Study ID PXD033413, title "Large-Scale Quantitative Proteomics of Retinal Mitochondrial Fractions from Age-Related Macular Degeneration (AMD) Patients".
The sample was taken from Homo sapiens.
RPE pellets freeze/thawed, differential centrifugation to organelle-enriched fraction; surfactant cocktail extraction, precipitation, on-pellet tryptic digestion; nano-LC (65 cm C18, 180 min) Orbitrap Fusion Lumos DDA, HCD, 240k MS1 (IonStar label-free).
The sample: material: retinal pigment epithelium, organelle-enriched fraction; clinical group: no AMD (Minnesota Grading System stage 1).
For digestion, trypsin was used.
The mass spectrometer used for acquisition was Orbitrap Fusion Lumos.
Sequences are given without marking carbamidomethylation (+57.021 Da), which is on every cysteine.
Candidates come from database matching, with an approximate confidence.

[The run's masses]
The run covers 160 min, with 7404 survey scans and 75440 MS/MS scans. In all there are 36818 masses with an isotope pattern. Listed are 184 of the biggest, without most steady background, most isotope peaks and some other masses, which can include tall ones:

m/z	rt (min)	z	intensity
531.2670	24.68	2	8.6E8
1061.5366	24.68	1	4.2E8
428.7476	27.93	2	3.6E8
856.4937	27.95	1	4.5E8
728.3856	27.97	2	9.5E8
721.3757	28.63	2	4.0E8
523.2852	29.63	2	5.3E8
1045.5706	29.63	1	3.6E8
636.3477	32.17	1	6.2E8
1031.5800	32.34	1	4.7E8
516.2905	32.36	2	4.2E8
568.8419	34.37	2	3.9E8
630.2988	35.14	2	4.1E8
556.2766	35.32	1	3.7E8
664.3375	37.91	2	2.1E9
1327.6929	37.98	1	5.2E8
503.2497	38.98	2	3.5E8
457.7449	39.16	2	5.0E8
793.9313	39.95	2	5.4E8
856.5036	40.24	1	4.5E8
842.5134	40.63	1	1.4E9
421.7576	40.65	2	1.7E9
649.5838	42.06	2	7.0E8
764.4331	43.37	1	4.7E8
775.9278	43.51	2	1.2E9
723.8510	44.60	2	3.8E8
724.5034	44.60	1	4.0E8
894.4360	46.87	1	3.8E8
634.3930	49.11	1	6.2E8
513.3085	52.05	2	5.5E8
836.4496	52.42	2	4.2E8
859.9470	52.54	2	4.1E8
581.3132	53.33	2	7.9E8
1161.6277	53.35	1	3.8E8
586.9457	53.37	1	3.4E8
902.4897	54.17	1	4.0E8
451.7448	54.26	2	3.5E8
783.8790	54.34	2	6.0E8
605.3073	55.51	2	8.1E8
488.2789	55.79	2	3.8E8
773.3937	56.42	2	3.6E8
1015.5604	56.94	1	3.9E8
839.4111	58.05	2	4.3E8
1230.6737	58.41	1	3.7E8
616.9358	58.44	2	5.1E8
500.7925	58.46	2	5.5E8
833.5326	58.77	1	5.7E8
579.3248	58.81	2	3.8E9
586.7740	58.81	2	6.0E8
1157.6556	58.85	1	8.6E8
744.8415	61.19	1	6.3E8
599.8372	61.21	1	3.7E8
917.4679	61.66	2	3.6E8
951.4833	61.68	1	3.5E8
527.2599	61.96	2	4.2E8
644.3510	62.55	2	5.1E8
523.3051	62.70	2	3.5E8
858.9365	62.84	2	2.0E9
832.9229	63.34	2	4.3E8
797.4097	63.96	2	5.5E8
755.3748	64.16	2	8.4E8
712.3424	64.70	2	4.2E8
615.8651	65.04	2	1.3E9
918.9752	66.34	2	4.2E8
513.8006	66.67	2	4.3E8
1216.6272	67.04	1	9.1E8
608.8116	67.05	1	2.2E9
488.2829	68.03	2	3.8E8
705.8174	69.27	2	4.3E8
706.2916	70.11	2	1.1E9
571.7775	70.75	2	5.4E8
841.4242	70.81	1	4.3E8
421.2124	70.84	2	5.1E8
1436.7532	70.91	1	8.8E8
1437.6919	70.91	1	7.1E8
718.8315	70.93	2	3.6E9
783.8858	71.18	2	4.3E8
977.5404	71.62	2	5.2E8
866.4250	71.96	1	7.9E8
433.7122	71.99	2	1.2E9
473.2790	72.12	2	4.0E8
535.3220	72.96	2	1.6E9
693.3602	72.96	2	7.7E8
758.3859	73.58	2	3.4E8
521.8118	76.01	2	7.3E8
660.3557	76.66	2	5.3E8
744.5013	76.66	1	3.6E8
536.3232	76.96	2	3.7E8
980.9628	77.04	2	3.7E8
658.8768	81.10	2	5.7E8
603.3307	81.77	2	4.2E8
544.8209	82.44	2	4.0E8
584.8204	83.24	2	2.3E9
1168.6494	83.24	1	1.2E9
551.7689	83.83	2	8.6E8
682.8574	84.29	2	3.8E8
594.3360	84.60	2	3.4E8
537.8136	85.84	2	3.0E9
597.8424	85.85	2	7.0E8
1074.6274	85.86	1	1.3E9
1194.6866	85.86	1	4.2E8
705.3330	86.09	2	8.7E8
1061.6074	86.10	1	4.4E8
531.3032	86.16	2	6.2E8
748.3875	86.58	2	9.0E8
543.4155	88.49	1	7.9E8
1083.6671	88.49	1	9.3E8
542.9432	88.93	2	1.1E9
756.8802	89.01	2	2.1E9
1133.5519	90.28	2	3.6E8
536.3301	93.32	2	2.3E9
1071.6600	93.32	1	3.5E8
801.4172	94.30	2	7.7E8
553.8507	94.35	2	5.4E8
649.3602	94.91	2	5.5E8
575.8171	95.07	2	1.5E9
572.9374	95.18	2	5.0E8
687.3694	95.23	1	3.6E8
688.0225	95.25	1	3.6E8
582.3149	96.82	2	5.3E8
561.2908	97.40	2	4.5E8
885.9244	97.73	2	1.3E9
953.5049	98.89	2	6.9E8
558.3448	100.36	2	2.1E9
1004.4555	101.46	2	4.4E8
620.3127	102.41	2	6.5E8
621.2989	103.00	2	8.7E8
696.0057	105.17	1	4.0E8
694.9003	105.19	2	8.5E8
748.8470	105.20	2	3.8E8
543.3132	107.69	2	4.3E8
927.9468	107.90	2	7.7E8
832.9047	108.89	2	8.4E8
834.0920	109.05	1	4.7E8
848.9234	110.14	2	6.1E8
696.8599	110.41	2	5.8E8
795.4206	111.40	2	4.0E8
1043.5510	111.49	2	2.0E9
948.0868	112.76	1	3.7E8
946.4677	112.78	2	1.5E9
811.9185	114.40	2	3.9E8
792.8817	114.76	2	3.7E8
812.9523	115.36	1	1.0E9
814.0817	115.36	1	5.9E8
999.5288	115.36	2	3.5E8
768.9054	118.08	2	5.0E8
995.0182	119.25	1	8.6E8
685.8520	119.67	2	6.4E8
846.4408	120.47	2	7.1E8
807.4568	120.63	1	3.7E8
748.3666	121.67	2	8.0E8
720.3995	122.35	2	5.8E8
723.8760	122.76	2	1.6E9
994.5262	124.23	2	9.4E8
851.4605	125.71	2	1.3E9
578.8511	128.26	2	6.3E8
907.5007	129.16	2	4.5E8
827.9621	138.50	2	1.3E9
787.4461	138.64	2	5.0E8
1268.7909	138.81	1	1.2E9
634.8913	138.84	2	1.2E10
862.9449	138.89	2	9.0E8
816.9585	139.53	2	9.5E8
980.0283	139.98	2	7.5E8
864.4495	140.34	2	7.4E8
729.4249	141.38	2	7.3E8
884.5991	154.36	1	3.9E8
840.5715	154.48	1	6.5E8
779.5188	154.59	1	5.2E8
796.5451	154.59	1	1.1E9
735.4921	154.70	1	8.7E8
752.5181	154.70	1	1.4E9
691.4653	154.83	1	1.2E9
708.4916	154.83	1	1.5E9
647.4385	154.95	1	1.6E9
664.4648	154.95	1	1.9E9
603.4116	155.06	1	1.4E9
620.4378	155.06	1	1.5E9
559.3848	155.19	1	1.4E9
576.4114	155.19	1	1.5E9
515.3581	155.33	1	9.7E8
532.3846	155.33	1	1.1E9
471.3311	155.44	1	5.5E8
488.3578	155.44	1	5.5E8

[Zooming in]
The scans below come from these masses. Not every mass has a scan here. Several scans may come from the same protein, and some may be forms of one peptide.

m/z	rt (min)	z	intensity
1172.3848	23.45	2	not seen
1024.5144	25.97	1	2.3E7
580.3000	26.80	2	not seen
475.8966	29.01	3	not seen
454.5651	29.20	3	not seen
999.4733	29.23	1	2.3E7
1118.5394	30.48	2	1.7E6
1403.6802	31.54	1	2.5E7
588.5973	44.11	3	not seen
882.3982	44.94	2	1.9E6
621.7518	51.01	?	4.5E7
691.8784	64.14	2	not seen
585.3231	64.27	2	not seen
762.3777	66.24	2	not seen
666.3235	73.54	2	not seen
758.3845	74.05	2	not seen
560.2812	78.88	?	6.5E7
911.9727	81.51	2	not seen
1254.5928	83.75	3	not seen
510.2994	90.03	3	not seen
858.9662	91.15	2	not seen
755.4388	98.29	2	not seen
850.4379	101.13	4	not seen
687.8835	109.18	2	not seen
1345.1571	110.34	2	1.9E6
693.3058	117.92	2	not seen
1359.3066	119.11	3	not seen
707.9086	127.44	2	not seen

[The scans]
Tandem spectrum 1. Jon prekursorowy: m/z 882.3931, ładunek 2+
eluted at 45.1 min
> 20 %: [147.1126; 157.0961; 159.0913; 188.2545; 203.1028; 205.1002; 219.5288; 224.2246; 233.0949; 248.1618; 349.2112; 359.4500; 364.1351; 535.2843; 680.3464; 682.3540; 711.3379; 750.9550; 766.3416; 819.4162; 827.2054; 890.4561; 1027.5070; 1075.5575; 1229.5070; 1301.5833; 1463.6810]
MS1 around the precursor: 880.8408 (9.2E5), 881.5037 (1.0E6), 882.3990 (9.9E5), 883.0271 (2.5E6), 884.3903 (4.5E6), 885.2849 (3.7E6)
Interpreted peaks:
  147.11 y1 +K
  248.16 y2 +T
  349.21 y3 +T
  535.28 y4 +W
  682.35 y5 +F
  819.42 y6 +H
  890.46 y7 +A
  1027.51 y8 +H
  1301.58 y10 +NC
  766.34 y12^2+ +MV
  233.09 b2 +TM
  364.14 b3 +M
  1229.51 b10
  205.10 a2
  203.10 internal TT
  159.09 immonium W
First choice: TMMVNCHAHFWTTK
ID confidence: 99%
Source protein: Retinol dehydrogenase 10 (RDH10, Q8IZV5)

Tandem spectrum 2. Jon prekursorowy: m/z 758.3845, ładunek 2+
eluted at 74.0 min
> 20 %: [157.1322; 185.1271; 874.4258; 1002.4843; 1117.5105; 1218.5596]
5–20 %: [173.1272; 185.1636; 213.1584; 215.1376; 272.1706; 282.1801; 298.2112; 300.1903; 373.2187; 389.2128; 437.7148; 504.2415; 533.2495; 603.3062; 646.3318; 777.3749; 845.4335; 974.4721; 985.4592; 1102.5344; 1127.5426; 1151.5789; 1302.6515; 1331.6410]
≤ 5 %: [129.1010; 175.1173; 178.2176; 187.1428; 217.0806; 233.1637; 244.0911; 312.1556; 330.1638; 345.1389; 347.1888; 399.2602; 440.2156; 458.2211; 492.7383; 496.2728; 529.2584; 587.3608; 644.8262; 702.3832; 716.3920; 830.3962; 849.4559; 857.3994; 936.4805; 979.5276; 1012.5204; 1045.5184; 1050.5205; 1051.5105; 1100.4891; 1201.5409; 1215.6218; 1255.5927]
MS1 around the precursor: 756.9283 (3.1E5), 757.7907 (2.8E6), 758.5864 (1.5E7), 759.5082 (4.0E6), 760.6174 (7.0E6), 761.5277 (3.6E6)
Interpreted peaks:
  175.12 y1 +R
  272.17 y2 +P
  373.22 y3 +T
  533.25 y4 +C
  646.33 y5 +I
  777.37 y6 +M
  874.43 y7 +P
  437.71 y7^2+
  1002.48 y8 +Q
  1117.51 y9 +D
  1218.56 y10 +T
  1331.64 y11 +L
  185.13 b2 +AI
  298.21 b3 +L
  399.26 b4 +T
  857.40 y7-17
  985.46 y8-17
  492.74 y8-18^2+
  1100.49 y9-17
  1201.54 y10-17
  496.27 b5-18
  157.13 a2
  187.14 internal LT-28
  215.14 internal LT
  217.08 internal TD
  244.09 internal DQ
  312.16 internal LTD-18
  330.16 internal LTD
  345.14 internal TDQ
  458.22 internal LTDQ
First choice: AILTDQPMICTPR
ID confidence: 99%
Source protein: Retinol dehydrogenase 10 (RDH10, Q8IZV5)
Probable co-eluting peptide: LVSIGAEEIVDGNAK/2 at m/z 757.90, with b2 213.16, b3 300.19, y4 389.21, y5 504.24, y6 603.31, y7 716.39, y8 845.43, y9 974.47, y10 1045.52, y11 1102.53, y12 1215.62, y13 1302.65

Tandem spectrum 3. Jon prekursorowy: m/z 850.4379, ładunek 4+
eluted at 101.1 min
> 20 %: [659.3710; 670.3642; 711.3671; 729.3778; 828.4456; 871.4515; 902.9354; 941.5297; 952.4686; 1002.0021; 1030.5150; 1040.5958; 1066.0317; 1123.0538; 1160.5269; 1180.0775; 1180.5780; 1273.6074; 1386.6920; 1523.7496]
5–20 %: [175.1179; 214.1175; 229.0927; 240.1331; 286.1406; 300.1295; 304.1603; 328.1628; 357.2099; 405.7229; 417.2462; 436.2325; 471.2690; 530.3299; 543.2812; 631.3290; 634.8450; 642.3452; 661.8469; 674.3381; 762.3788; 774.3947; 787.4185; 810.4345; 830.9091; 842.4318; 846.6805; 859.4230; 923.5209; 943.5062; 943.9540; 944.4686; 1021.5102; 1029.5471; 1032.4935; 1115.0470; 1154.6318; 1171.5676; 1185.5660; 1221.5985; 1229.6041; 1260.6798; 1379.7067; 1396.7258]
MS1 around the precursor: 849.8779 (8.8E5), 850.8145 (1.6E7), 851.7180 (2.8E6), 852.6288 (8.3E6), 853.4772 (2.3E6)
Interpreted peaks:
  175.12 y1 +R
  304.16 y2 +E
  417.25 y3 +I
  530.33 y4 +L
  659.37 y5 +E
  774.39 y6 +D
  871.45 y7 +P
  436.23 y7^2+
  1160.53 y9 +EC
  1273.61 y10 +L
  1386.69 y11 +L
  1523.75 y12 +H
  762.38 y12^2+
  830.91 y13^2+ +H
  859.42 y14^2+ +G
  902.94 y15^2+ +S
  952.47 y16^2+ +V
  1002.00 y17^2+ +V
  1030.52 y18^2+ +G
  1066.03 y19^2+ +A
  1123.05 y20^2+ +N
  1180.08 y21^2+ +N
  1229.60 y22^2+ +V
  357.21 b3 +KEV
  543.28 b5 +GE
  642.35 b6 +V
  729.38 b7 +S
  828.45 b8 +V
  941.53 b9 +L
  471.27 b9^2+
  1040.60 b10 +V
  1154.63 b11 +N
  634.85 b12^2+ +N
  670.36 b13^2+ +A
  943.95 y16-17^2+
  1021.51 y18-18^2+
  1171.57 y21-17^2+
  240.13 b2-18
  711.37 b7-18
  810.43 b8-18
  405.72 b8-18^2+
  923.52 b9-18
  661.85 b13-17^2+
  1379.71 b14-17
  214.12 internal VN
  229.09 internal NN
  286.14 internal EVG
  300.13 internal NNA
  328.16 internal VNN
  1180.58 y21^2+ isotope
First choice: KEVGEVSVLVNNAGVVSGHHLLECPDELIER
ID confidence: 99%
Source protein: Retinol dehydrogenase 10 (RDH10, Q8IZV5)

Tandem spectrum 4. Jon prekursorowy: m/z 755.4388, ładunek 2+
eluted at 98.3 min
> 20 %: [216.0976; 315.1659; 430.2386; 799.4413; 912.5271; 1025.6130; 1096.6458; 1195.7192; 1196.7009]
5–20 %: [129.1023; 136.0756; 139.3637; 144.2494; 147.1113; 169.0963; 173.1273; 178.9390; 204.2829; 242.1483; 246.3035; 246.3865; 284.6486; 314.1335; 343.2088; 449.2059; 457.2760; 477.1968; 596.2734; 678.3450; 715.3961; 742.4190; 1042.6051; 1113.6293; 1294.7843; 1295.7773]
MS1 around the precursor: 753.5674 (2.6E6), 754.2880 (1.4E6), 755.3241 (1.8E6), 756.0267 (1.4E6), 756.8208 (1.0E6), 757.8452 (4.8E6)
Interpreted peaks:
  343.21 y3 +PAR
  430.24 y4 +S
  742.42 y7 +AQL
  799.44 y8 +G
  912.53 y9 +L
  1025.61 y10 +L
  1096.65 y11 +A
  1195.72 y12 +V
  1294.78 y13 +V
  216.10 b2 +SQ
  315.17 b3 +V
  169.10 internal PA
  242.15 internal QL
  1295.78 y13 isotope
First choice: SQVVALLGAQLSPAR
ID confidence: 99%
Source protein: Chloride channel protein 2 (CLCN2, P51788)

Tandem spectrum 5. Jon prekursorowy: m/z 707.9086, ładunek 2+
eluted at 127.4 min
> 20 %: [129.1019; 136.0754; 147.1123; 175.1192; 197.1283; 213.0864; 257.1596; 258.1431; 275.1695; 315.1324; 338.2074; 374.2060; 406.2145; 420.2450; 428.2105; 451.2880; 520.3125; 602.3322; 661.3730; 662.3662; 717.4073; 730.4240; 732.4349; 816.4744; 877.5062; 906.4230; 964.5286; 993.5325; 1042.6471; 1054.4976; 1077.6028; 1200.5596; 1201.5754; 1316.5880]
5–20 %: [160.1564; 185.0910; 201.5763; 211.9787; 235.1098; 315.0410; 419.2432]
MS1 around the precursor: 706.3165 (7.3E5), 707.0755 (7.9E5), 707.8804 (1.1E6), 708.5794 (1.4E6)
Interpreted peaks:
  147.11 y1 +K
  275.17 y2 +Q
  406.21 y3 +M
  602.33 y5 +PV
  730.42 y6 +K
  877.51 y7 +F
  964.53 y8 +S
  1077.60 y9 +L
  338.21 b3 +[-17.0265]-QLL
  451.29 b4 +L
  129.10 y1-18
  257.16 y2-18
  258.14 y2-17
  520.31 b5-18
  197.13 a2
First choice: [-17.0265]-QLLLSFKPVMQK
ID confidence: 99%
Source protein: Eukaryotic translation initiation factor 4 gamma 2 (EIF4G2, P78344)

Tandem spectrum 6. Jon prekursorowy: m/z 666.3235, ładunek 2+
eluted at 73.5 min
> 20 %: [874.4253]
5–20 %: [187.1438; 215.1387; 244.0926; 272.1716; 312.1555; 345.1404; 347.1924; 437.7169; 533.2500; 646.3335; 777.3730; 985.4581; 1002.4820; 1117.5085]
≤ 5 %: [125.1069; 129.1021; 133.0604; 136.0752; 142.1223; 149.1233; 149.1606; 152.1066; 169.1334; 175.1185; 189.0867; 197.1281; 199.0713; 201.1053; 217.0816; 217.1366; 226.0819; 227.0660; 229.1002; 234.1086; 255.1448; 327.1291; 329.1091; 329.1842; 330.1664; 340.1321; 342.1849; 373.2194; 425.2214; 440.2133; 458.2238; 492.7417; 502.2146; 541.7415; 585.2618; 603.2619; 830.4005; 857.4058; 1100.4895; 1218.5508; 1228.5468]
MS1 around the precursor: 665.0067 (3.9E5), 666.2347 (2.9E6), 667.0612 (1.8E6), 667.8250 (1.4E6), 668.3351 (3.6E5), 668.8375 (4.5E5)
Compared with scan 2, the neutral mass is about 184.12 Da lighter. Shared peaks include that scan's y4, y5, y6, y7, y7^2+, y8, y9 and y10. Shifted by that mass: scan 2's b4 to 215.14 (b2 here).
Interpreted peaks:
  175.12 y1 +R
  272.17 y2 +P
  373.22 y3 +T
  533.25 y4 +C
  646.33 y5 +I
  777.37 y6 +M
  874.43 y7 +P
  437.72 y7^2+
  1002.48 y8 +Q
  1117.51 y9 +D
  1218.55 y10 +T
  215.14 b2 +LT
  330.17 b3 +D
  458.22 b4 +Q
  255.14 y2-17
  857.41 y7-17
  985.46 y8-17
  492.74 y8-18^2+
  1100.49 y9-17
  197.13 b2-18
  312.16 b3-18
  440.21 b4-18
  187.14 a2
  189.09 internal TD-28
  199.07 internal TD-18
  201.11 internal PM-28
  217.08 internal TD
  229.10 internal PM
  244.09 internal DQ
  327.13 internal TDQ-18
  342.18 internal PMI
  345.14 internal TDQ
  502.21 internal PMIC
  603.26 internal PMICT
First choice: LTDQPMICTPR
ID confidence: 99%
Source protein: Retinol dehydrogenase 10 (RDH10, Q8IZV5)

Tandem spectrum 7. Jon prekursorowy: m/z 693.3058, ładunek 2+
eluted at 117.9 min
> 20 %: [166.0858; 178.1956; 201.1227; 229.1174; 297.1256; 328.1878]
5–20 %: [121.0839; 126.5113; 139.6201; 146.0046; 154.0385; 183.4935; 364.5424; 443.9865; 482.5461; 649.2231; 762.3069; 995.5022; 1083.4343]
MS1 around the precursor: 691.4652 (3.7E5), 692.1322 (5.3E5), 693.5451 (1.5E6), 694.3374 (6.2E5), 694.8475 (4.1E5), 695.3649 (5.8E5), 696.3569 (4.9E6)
Interpreted peaks:
  166.09 y1 +F
  297.13 y2 +M
  229.12 b2 +EV
  328.19 b3 +V
  201.12 a2
First choice: EVVLSSNNMDMF
ID confidence: 85%
Source protein: Prolow-density lipoprotein receptor-related protein 1 (LRP1, Q07954)

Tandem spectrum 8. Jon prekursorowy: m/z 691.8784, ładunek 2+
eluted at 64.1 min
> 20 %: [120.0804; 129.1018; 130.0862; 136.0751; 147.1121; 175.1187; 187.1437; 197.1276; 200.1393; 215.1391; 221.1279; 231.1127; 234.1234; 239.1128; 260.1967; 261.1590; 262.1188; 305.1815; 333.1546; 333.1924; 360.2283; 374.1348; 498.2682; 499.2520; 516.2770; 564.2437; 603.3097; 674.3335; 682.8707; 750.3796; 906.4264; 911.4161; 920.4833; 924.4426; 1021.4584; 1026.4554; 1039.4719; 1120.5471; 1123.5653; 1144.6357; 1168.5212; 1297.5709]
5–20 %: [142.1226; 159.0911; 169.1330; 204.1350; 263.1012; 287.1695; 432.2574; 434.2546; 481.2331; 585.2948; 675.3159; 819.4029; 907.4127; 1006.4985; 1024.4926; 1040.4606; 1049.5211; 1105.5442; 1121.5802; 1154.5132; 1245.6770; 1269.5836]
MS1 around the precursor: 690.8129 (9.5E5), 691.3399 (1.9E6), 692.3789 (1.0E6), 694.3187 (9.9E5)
Interpreted peaks:
  147.11 y1 +K
  260.20 y2 +L
  1144.64 y10
  1245.68 y11 +T
  239.11 b2 +HT
  911.42 b8
  1024.49 b9 +L
  1123.57 b10 +V
  129.10 y1-18
  130.09 y1-17
  1006.50 b9-18
  1105.54 b10-18
  682.87 p-18^2+
First choice: HTEVETVDLVLK
ID confidence: 99%
Source protein: Protein DENND6A (DENND6A, Q8IWF6)

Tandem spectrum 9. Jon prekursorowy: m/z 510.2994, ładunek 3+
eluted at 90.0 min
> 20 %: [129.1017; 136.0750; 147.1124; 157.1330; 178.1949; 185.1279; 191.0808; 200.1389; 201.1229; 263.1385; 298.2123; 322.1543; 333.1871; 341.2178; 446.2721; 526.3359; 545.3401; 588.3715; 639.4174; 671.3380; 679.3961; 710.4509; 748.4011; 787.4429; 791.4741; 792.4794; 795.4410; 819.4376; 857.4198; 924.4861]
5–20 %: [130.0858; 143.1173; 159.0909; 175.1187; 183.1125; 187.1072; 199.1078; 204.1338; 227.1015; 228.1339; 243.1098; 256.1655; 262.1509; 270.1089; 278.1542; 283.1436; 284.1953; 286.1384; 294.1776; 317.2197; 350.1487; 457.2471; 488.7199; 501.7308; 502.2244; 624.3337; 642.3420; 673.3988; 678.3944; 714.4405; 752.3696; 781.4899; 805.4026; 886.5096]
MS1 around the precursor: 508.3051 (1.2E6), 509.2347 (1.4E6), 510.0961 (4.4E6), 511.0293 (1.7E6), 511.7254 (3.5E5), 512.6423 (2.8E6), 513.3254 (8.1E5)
Interpreted peaks:
  147.11 y1 +K
  204.13 y2 +G
  317.22 y3 +L
  588.37 y6 +SIA
  748.40 y7 +C
  819.44 y8 +A
  526.34 b6
  639.42 b7 +L
  710.45 b8 +A
  781.49 b9 +A
  129.10 y1-18
  130.09 y1-17
  187.11 y2-17
  924.49 b10-17
  228.13 internal GGL
  284.20 internal GLI
  298.21 internal IAL
  341.22 internal GGLI
First choice: KGGLIGLAACSIALGK
ID confidence: 99%
Source protein: Protein VAC14 homolog (VAC14, Q08AM6)
Probable co-eluting peptide: LAAVDATVNQVLASR/3 at m/z 509.95, with y1 175.12, b2 185.13, b3 256.17, y2 262.15, y3 333.19, y4 446.27, y5 545.34, b7 642.34, y6 673.40, y7 787.44, y8 886.51

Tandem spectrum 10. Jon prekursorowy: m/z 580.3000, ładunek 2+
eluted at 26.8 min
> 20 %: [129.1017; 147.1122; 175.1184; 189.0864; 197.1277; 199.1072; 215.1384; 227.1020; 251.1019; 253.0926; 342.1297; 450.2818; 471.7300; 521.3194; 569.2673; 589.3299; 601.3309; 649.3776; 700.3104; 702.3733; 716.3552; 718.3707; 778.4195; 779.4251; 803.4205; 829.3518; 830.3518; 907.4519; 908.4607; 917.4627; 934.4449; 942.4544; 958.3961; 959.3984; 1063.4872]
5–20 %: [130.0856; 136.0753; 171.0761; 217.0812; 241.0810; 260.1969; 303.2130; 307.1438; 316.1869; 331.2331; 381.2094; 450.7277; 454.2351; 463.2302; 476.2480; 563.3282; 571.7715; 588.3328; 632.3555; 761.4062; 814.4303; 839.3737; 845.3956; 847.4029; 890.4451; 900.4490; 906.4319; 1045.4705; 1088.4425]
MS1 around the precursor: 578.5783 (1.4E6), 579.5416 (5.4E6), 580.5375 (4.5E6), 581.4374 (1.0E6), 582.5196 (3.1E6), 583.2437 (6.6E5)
Interpreted peaks:
  147.11 y1 +K
  260.20 y2 +L
  331.23 y3 +A
  588.33 y5 +QE
  702.37 y6 +N
  803.42 y7 +T
  917.46 y8 +N
  129.10 y1-18
  130.09 y1-17
  900.45 y8-17
  450.73 y8-17^2+
  215.14 a2
First choice: EINTNQEALK
ID confidence: 90%
Source protein: V-type proton ATPase 116 kDa subunit a 1 (ATP6V0A1, Q93050)
Probable co-eluting peptide: RPAEDMEEEQAFKR/3 at m/z 579.27, with y1 175.12, y2 303.21, y3 450.28, y4 521.32, b5 569.27, y5 649.38, b6 700.31, y6 778.42, b7 829.35, b8 958.40

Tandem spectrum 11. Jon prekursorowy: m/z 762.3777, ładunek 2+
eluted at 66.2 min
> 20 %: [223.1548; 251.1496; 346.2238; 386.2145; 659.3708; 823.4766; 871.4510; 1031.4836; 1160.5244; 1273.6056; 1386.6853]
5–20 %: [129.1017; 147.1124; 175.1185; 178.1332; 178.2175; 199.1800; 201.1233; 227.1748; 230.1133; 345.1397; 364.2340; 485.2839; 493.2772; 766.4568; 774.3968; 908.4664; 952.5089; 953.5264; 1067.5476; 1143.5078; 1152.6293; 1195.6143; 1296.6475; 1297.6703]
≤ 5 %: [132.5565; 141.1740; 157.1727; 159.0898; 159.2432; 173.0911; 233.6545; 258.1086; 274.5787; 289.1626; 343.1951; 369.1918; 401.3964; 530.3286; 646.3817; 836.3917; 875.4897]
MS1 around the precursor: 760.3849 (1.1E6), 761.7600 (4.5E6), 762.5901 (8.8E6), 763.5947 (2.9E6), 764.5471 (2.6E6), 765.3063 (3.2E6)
Compared with scan 3, the neutral mass is about 1874.98 Da lighter. Shared peaks include that scan's y1, y4, y5, y6, y7, y9, y10 and y11.
Interpreted peaks:
  175.12 y1 +R
  530.33 y4 +LIE
  659.37 y5 +E
  774.40 y6 +D
  871.45 y7 +P
  1031.48 y8 +C
  1160.52 y9 +E
  1273.61 y10 +L
  1386.69 y11 +L
  251.15 b2 +HL
  364.23 b3 +L
  493.28 b4 +E
  346.22 b3-18
  223.15 a2
  199.18 internal LL-28
  227.17 internal LL
First choice: HLLECPDELIER
ID confidence: 99%
Source protein: Retinol dehydrogenase 10 (RDH10, Q8IZV5)

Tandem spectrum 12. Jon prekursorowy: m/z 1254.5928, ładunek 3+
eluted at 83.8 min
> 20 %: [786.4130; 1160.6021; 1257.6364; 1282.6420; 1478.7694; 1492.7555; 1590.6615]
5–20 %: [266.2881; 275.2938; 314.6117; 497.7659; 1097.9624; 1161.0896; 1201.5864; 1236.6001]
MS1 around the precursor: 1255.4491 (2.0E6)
Interpreted peaks:
  786.41 y7
  1282.64 y11
  1478.77 y13 +PV
  1160.60 y20^2+
  1257.64 y22^2+ +PP
First choice: ASFGEGTEPDQEPPPPYQEQVPVPVYHPTPSQTR
ID confidence: 60%
Source protein: RING finger protein 11 (RNF11, Q9Y3C5), if the peptide is right

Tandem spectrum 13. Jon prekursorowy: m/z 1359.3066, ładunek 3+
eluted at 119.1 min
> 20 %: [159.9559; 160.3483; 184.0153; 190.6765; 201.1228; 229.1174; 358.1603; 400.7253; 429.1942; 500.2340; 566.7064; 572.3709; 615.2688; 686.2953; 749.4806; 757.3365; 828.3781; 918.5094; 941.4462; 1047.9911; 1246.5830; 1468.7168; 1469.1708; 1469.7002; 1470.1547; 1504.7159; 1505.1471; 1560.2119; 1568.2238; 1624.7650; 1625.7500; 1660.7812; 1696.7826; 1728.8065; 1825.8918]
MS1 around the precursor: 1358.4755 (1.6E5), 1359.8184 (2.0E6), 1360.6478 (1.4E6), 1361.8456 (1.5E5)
Interpreted peaks:
  1246.58 y10
  1047.99 y17^2+
  1568.22 y27^2+
  1624.77 y28^2+ +L
  229.12 b2 +DL
  358.16 b3 +E
  429.19 b4 +A
  500.23 b5 +A
  615.27 b6 +D
  686.30 b7 +A
  757.34 b8 +A
  828.38 b9 +A
  941.45 b10 +L
  201.12 a2
First choice: DLEAADAAALQAGNGEEEILPHCNLQVFTYTCDVGKR
ID confidence: 90%
Source protein: Retinol dehydrogenase 10 (RDH10, Q8IZV5)

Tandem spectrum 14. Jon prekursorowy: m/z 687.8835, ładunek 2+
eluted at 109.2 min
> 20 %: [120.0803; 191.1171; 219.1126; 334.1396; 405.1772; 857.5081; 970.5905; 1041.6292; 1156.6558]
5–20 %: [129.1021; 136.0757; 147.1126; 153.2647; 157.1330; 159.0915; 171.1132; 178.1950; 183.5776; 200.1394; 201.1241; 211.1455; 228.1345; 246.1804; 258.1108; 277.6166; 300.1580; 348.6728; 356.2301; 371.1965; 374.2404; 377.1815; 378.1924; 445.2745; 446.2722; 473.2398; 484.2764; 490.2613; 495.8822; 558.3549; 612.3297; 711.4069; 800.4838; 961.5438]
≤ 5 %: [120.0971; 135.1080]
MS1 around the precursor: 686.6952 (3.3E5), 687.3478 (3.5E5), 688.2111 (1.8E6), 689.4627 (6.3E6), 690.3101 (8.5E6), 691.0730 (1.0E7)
Interpreted peaks:
  147.11 y1 +K
  246.18 y2 +V
  374.24 y3 +Q
  445.27 y4 +A
  558.35 y5 +L
  800.48 y7 +LE
  857.51 y8 +G
  970.59 y9 +L
  1041.63 y10 +A
  1156.66 y11 +D
  219.11 b2 +FA
  334.14 b3 +D
  405.18 b4 +A
  129.10 y1-18
  356.23 y3-18
  191.12 a2
  377.18 a4
  171.11 internal LG
  200.14 internal QV-28
  228.13 internal QV
  120.08 immonium F
First choice: FADALGLELAQVK
ID confidence: 99%
Source protein: Protein phosphatase 1 regulatory subunit 3D (PPP1R3D, O95685)

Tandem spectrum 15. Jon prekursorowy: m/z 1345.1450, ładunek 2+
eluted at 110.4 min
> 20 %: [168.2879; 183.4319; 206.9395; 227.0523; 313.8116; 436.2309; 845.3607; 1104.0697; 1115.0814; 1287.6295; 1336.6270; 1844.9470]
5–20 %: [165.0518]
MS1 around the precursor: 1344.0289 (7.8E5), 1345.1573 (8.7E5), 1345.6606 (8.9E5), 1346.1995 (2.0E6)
Interpreted peaks:
  436.23 y3 +FNR
  1844.95 y18
  1115.08 y21^2+ +LRD
  1287.63 y24^2+ +SEE
  845.36 b7
  1336.63 p-17^2+
First choice: DSEELRDPAGPGTLIMATGVQDFNR
ID confidence: 60%
Source protein: GRAM domain-containing protein 4 (GRAMD4, Q6IC98), if the peptide is right

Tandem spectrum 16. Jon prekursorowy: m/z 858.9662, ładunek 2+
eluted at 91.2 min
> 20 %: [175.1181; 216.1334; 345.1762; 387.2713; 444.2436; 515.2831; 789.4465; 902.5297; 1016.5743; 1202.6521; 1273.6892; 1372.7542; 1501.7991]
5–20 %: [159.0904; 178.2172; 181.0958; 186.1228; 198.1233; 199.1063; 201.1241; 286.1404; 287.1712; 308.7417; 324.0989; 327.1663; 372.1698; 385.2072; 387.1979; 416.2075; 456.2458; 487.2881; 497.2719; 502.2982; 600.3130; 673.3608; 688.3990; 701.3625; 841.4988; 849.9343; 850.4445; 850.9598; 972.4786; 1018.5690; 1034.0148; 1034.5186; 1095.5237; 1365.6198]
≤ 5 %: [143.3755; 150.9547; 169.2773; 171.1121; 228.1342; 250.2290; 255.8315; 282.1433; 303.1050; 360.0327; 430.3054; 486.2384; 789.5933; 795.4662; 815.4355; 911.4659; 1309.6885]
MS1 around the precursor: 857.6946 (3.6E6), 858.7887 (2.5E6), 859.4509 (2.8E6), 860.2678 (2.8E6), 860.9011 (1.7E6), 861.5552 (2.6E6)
Interpreted peaks:
  175.12 y1 +R
  387.27 y3 +LV
  502.30 y4 +D
  688.40 y6 +SV
  789.45 y7 +T
  902.53 y8 +L
  1016.57 y9 +N
  1202.65 y10 +W
  1273.69 y11 +A
  1372.75 y12 +V
  1501.80 y13 +E
  216.13 b2 +SK
  345.18 b3 +E
  444.24 b4 +V
  515.28 b5 +A
  701.36 b6 +W
  198.12 b2-18
  199.11 b2-17
  327.17 b3-18
  497.27 b5-18
  911.47 b8-17
  487.29 a5
  171.11 internal VA
  228.13 internal NL
  159.09 immonium W
First choice: SKEVAWNLTSVDLVR
ID confidence: 99%
Source protein: Peroxisomal acyl-coenzyme A oxidase 1 (ACOX1, Q15067)

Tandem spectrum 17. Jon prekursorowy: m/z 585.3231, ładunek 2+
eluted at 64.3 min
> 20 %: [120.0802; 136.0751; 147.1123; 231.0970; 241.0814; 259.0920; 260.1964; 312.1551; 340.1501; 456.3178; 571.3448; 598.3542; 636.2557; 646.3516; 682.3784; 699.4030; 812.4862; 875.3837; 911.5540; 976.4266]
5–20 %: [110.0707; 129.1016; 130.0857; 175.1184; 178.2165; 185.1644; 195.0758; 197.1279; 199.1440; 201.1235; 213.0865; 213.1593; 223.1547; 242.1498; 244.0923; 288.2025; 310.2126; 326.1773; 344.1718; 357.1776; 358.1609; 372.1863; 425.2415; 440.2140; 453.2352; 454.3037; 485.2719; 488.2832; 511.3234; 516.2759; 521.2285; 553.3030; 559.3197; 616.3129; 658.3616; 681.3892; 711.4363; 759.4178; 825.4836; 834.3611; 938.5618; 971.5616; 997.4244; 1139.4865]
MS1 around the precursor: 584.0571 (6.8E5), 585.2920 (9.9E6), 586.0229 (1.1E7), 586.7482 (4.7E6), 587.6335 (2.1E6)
Interpreted peaks:
  147.11 y1 +K
  260.20 y2 +L
  456.32 y4 +PV
  571.34 y5 +D
  699.40 y6 +Q
  812.49 y7 +L
  911.55 y8 +V
  259.09 b2 +EE
  358.16 b3 +V
  129.10 y1-18
  130.09 y1-17
  681.39 y6-18
  682.38 y6-17
  241.08 b2-18
  340.15 b3-18
  453.24 b4-18
  231.10 a2
  185.16 internal VL-28
  197.13 internal PV
  213.09 internal DP
  213.16 internal VL
  242.15 internal LQ
  244.09 internal QD
  310.21 internal PVL
  312.16 internal DPV
  357.18 internal LQD
  425.24 internal DPVL
  440.21 internal QDPV
First choice: EEVLQDPVLK
ID confidence: 99%
Source protein: Dehydrogenase/reductase SDR family member 1 (DHRS1, Q96LJ7)

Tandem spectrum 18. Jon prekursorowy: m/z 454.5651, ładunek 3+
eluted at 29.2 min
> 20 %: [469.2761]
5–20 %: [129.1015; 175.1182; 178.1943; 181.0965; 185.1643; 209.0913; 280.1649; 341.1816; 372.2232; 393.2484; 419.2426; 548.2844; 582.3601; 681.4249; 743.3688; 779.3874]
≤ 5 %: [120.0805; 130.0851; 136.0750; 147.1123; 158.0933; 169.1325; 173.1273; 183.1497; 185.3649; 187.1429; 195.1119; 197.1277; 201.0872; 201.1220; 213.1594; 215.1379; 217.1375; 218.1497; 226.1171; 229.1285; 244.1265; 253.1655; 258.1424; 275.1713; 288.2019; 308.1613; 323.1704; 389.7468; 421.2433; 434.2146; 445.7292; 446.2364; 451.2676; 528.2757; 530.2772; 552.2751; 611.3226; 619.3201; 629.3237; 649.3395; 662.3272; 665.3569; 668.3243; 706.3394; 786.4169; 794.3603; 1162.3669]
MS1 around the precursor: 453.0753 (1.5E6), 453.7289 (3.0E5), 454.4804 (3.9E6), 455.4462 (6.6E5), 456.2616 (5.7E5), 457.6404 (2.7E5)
Interpreted peaks:
  175.12 y1 +R
  288.20 y2 +L
  419.24 y3 +M
  548.28 y4 +E
  619.32 y5 +A
  528.28 b4
  629.32 b5 +T
  743.37 b6 +N
  158.09 y1-17
  530.28 y4-18
  253.17 b2-17
First choice: LREETNAEMLR
ID confidence: 99%
Source protein: GRAM domain-containing protein 4 (GRAMD4, Q6IC98)

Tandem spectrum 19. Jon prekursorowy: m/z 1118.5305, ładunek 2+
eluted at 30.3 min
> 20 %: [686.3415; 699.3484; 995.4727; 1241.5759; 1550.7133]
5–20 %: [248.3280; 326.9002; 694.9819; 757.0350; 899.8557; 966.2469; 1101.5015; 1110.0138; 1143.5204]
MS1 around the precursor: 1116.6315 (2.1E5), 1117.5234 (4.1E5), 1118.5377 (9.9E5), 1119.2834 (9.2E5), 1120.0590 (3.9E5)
Interpreted peaks:
  1241.58 y14
  1550.71 y17 +PPD
  686.34 b6
  995.47 b9 +PPD
  1110.01 p-17^2+
First choice: RASLEEPPDGPSAGQATGPGEGR
ID confidence: 60%
Source protein: Phosphatidylserine synthase 2 (PTDSS2, Q9BVG9), if the peptide is right

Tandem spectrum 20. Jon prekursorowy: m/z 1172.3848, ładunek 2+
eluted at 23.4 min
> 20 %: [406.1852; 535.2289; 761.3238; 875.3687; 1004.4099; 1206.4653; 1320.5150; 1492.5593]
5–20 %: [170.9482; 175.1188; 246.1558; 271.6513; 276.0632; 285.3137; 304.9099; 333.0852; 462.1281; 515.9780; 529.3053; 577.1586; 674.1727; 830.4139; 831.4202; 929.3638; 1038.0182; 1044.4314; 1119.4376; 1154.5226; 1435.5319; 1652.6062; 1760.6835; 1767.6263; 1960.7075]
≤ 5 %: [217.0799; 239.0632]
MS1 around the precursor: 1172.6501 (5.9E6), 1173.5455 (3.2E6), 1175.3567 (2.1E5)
Interpreted peaks:
  175.12 y1 +R
  246.16 y2 +A
  406.19 y3 +C
  535.23 y4 +E
  761.32 y6 +PE
  875.37 y7 +N
  1004.41 y8 +E
  1119.44 y9 +D
  1206.47 y10 +S
  1320.52 y11 +N
  1435.53 y12 +D
  1492.56 y13 +G
  1652.61 y14 +C
  1767.63 y15 +D
  276.06 b2 +CD
  333.09 b3 +G
  462.13 b4 +E
  577.16 b5 +D
  674.17 b6-18
First choice: CDGEDDCGDNSDENPEECAR
ID confidence: 99%
Source protein: Prolow-density lipoprotein receptor-related protein 1 (LRP1, Q07954)

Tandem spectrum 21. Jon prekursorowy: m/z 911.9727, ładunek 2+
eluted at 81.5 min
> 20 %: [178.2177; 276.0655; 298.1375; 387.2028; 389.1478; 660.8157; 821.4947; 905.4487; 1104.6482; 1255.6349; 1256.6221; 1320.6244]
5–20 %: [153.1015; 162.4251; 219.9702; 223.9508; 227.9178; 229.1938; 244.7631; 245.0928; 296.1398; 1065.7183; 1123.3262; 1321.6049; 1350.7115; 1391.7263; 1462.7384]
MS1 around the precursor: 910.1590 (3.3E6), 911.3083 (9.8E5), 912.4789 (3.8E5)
Interpreted peaks:
  821.49 y7
  1104.65 y10 +PSV
  1391.73 y13 +GDD
  1462.74 y14 +A
First choice: VFNAGDDPSVPLHVLSR
ID confidence: 85%
Source protein: Protein phosphatase 1 regulatory subunit 3D (PPP1R3D, O95685)

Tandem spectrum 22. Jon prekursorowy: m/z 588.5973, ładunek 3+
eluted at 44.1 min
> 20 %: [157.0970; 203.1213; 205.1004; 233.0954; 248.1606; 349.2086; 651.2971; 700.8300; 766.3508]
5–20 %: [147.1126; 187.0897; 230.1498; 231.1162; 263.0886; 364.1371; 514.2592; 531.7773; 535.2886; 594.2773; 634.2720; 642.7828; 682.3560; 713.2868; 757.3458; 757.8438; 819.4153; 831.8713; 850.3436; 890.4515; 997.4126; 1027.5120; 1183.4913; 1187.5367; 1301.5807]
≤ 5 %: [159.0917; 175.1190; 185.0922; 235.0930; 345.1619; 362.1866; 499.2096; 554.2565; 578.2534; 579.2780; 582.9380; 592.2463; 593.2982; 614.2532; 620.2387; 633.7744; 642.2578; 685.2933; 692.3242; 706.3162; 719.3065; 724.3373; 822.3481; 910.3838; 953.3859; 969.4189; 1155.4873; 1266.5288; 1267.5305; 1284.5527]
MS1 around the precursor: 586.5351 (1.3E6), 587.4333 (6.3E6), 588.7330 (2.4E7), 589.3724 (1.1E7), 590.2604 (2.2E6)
Same neutral mass as scan 1, in a different charge state. Recurring here: scan 1's y3, y4, y5, y6, y7, y8, y10 and y12^2+.
Interpreted peaks:
  147.11 y1 +K
  248.16 y2 +T
  349.21 y3 +T
  535.29 y4 +W
  682.36 y5 +F
  819.42 y6 +H
  890.45 y7 +A
  1027.51 y8 +H
  514.26 y8^2+
  1187.54 y9 +C
  594.28 y9^2+
  1301.58 y10 +N
  651.30 y10^2+
  700.83 y11^2+ +V
  766.35 y12^2+ +M
  831.87 y13^2+ +M
  233.10 b2 +TM
  364.14 b3 +M
  230.15 y2-18
  1284.55 y10-17
  642.78 y10-17^2+
  757.35 y12-18^2+
  757.84 y12-17^2+
  205.10 a2
  203.12 internal MV-28
  231.12 internal MV
  235.09 internal MM-28
  263.09 internal MM
  345.16 internal MVN
  159.09 immonium W
First choice: TMMVNCHAHFWTTK
ID confidence: 99%
Source protein: Retinol dehydrogenase 10 (RDH10, Q8IZV5)

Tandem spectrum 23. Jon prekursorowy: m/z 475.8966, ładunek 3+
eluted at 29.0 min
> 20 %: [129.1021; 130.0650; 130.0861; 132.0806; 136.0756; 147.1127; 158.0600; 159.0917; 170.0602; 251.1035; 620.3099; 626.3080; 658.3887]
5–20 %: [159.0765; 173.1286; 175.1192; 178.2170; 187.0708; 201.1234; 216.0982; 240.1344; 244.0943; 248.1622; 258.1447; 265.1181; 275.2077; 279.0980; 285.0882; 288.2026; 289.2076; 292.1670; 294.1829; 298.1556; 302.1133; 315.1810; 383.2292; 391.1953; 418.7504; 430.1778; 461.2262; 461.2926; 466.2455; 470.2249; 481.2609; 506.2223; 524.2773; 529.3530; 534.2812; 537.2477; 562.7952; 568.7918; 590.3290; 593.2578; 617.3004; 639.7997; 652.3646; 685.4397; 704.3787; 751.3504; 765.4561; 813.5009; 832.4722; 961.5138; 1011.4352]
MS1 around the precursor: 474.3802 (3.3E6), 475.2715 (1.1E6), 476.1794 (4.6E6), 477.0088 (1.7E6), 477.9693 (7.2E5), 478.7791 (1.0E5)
Interpreted peaks:
  147.11 y1 +K
  275.21 y2 +K
  461.29 y3 +W
  590.33 y4 +E
  704.38 y5 +N
  832.47 y6 +K
  961.51 y7 +E
  481.26 y7^2+
  562.80 y8^2+ +Y
  620.31 y9^2+ +D
  302.11 b2 +WD
  129.10 y1-18
  130.09 y1-17
  470.22 p-17^3+
  136.08 immonium Y
  159.09 immonium W
First choice: WDYEKNEWKK
ID confidence: 99%
Source protein: Cytochrome c oxidase subunit 4 isoform 1, mitochondrial (COX4I1, P13073)

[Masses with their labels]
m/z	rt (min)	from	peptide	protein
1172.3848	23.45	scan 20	CDGEDDCGDNSDENPEECAR	LRP1
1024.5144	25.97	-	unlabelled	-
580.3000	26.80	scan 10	EINTNQEALK	ATP6V0A1
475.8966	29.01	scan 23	WDYEKNEWKK	COX4I1
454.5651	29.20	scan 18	LREETNAEMLR	GRAMD4
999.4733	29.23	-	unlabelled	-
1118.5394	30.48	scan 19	RASLEEPPDGPSAGQATGPGEGR (uncertain)	PTDSS2, if the peptide is right
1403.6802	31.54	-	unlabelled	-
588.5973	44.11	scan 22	TMMVNCHAHFWTTK	RDH10
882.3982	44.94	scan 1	TMMVNCHAHFWTTK	RDH10
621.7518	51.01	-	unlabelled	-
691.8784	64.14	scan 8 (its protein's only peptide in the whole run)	HTEVETVDLVLK	DENND6A (rests on one peptide)
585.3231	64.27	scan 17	EEVLQDPVLK	DHRS1
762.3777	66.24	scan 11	HLLECPDELIER	RDH10
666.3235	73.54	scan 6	LTDQPMICTPR	RDH10
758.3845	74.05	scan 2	AILTDQPMICTPR	RDH10
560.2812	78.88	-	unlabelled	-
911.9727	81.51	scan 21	VFNAGDDPSVPLHVLSR	PPP1R3D
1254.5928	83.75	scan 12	ASFGEGTEPDQEPPPPYQEQVPVPVYHPTPSQTR (uncertain)	RNF11, if the peptide is right
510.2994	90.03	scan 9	KGGLIGLAACSIALGK	VAC14
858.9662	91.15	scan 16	SKEVAWNLTSVDLVR	ACOX1
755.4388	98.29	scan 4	SQVVALLGAQLSPAR	CLCN2
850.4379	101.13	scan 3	KEVGEVSVLVNNAGVVSGHHLLECPDELIER	RDH10
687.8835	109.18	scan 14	FADALGLELAQVK	PPP1R3D
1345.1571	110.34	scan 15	DSEELRDPAGPGTLIMATGVQDFNR (uncertain)	GRAMD4, if the peptide is right
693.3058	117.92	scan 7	EVVLSSNNMDMF	LRP1
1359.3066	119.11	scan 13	DLEAADAAALQAGNGEEEILPHCNLQVFTYTCDVGKR	RDH10
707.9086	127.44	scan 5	[-17.0265]-QLLLSFKPVMQK	EIF4G2

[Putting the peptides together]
- Scans 1, 2, 3, 6, 11, 13 and 22: 6 peptides of Retinol dehydrogenase 10 (RDH10, Q8IZV5). These scans cover residues 86-122, 134-178 and 279-291 of its 341 residues.
- Scans 7 and 20: 2 peptides of Prolow-density lipoprotein receptor-related protein 1 (LRP1, Q07954). These scans cover residues 2088-2099 and 3673-3692 of its 4544 residues.
- Scans 14 and 21: 2 peptides of Protein phosphatase 1 regulatory subunit 3D (PPP1R3D, O95685). These scans cover residues 105-134 of its 299 residues.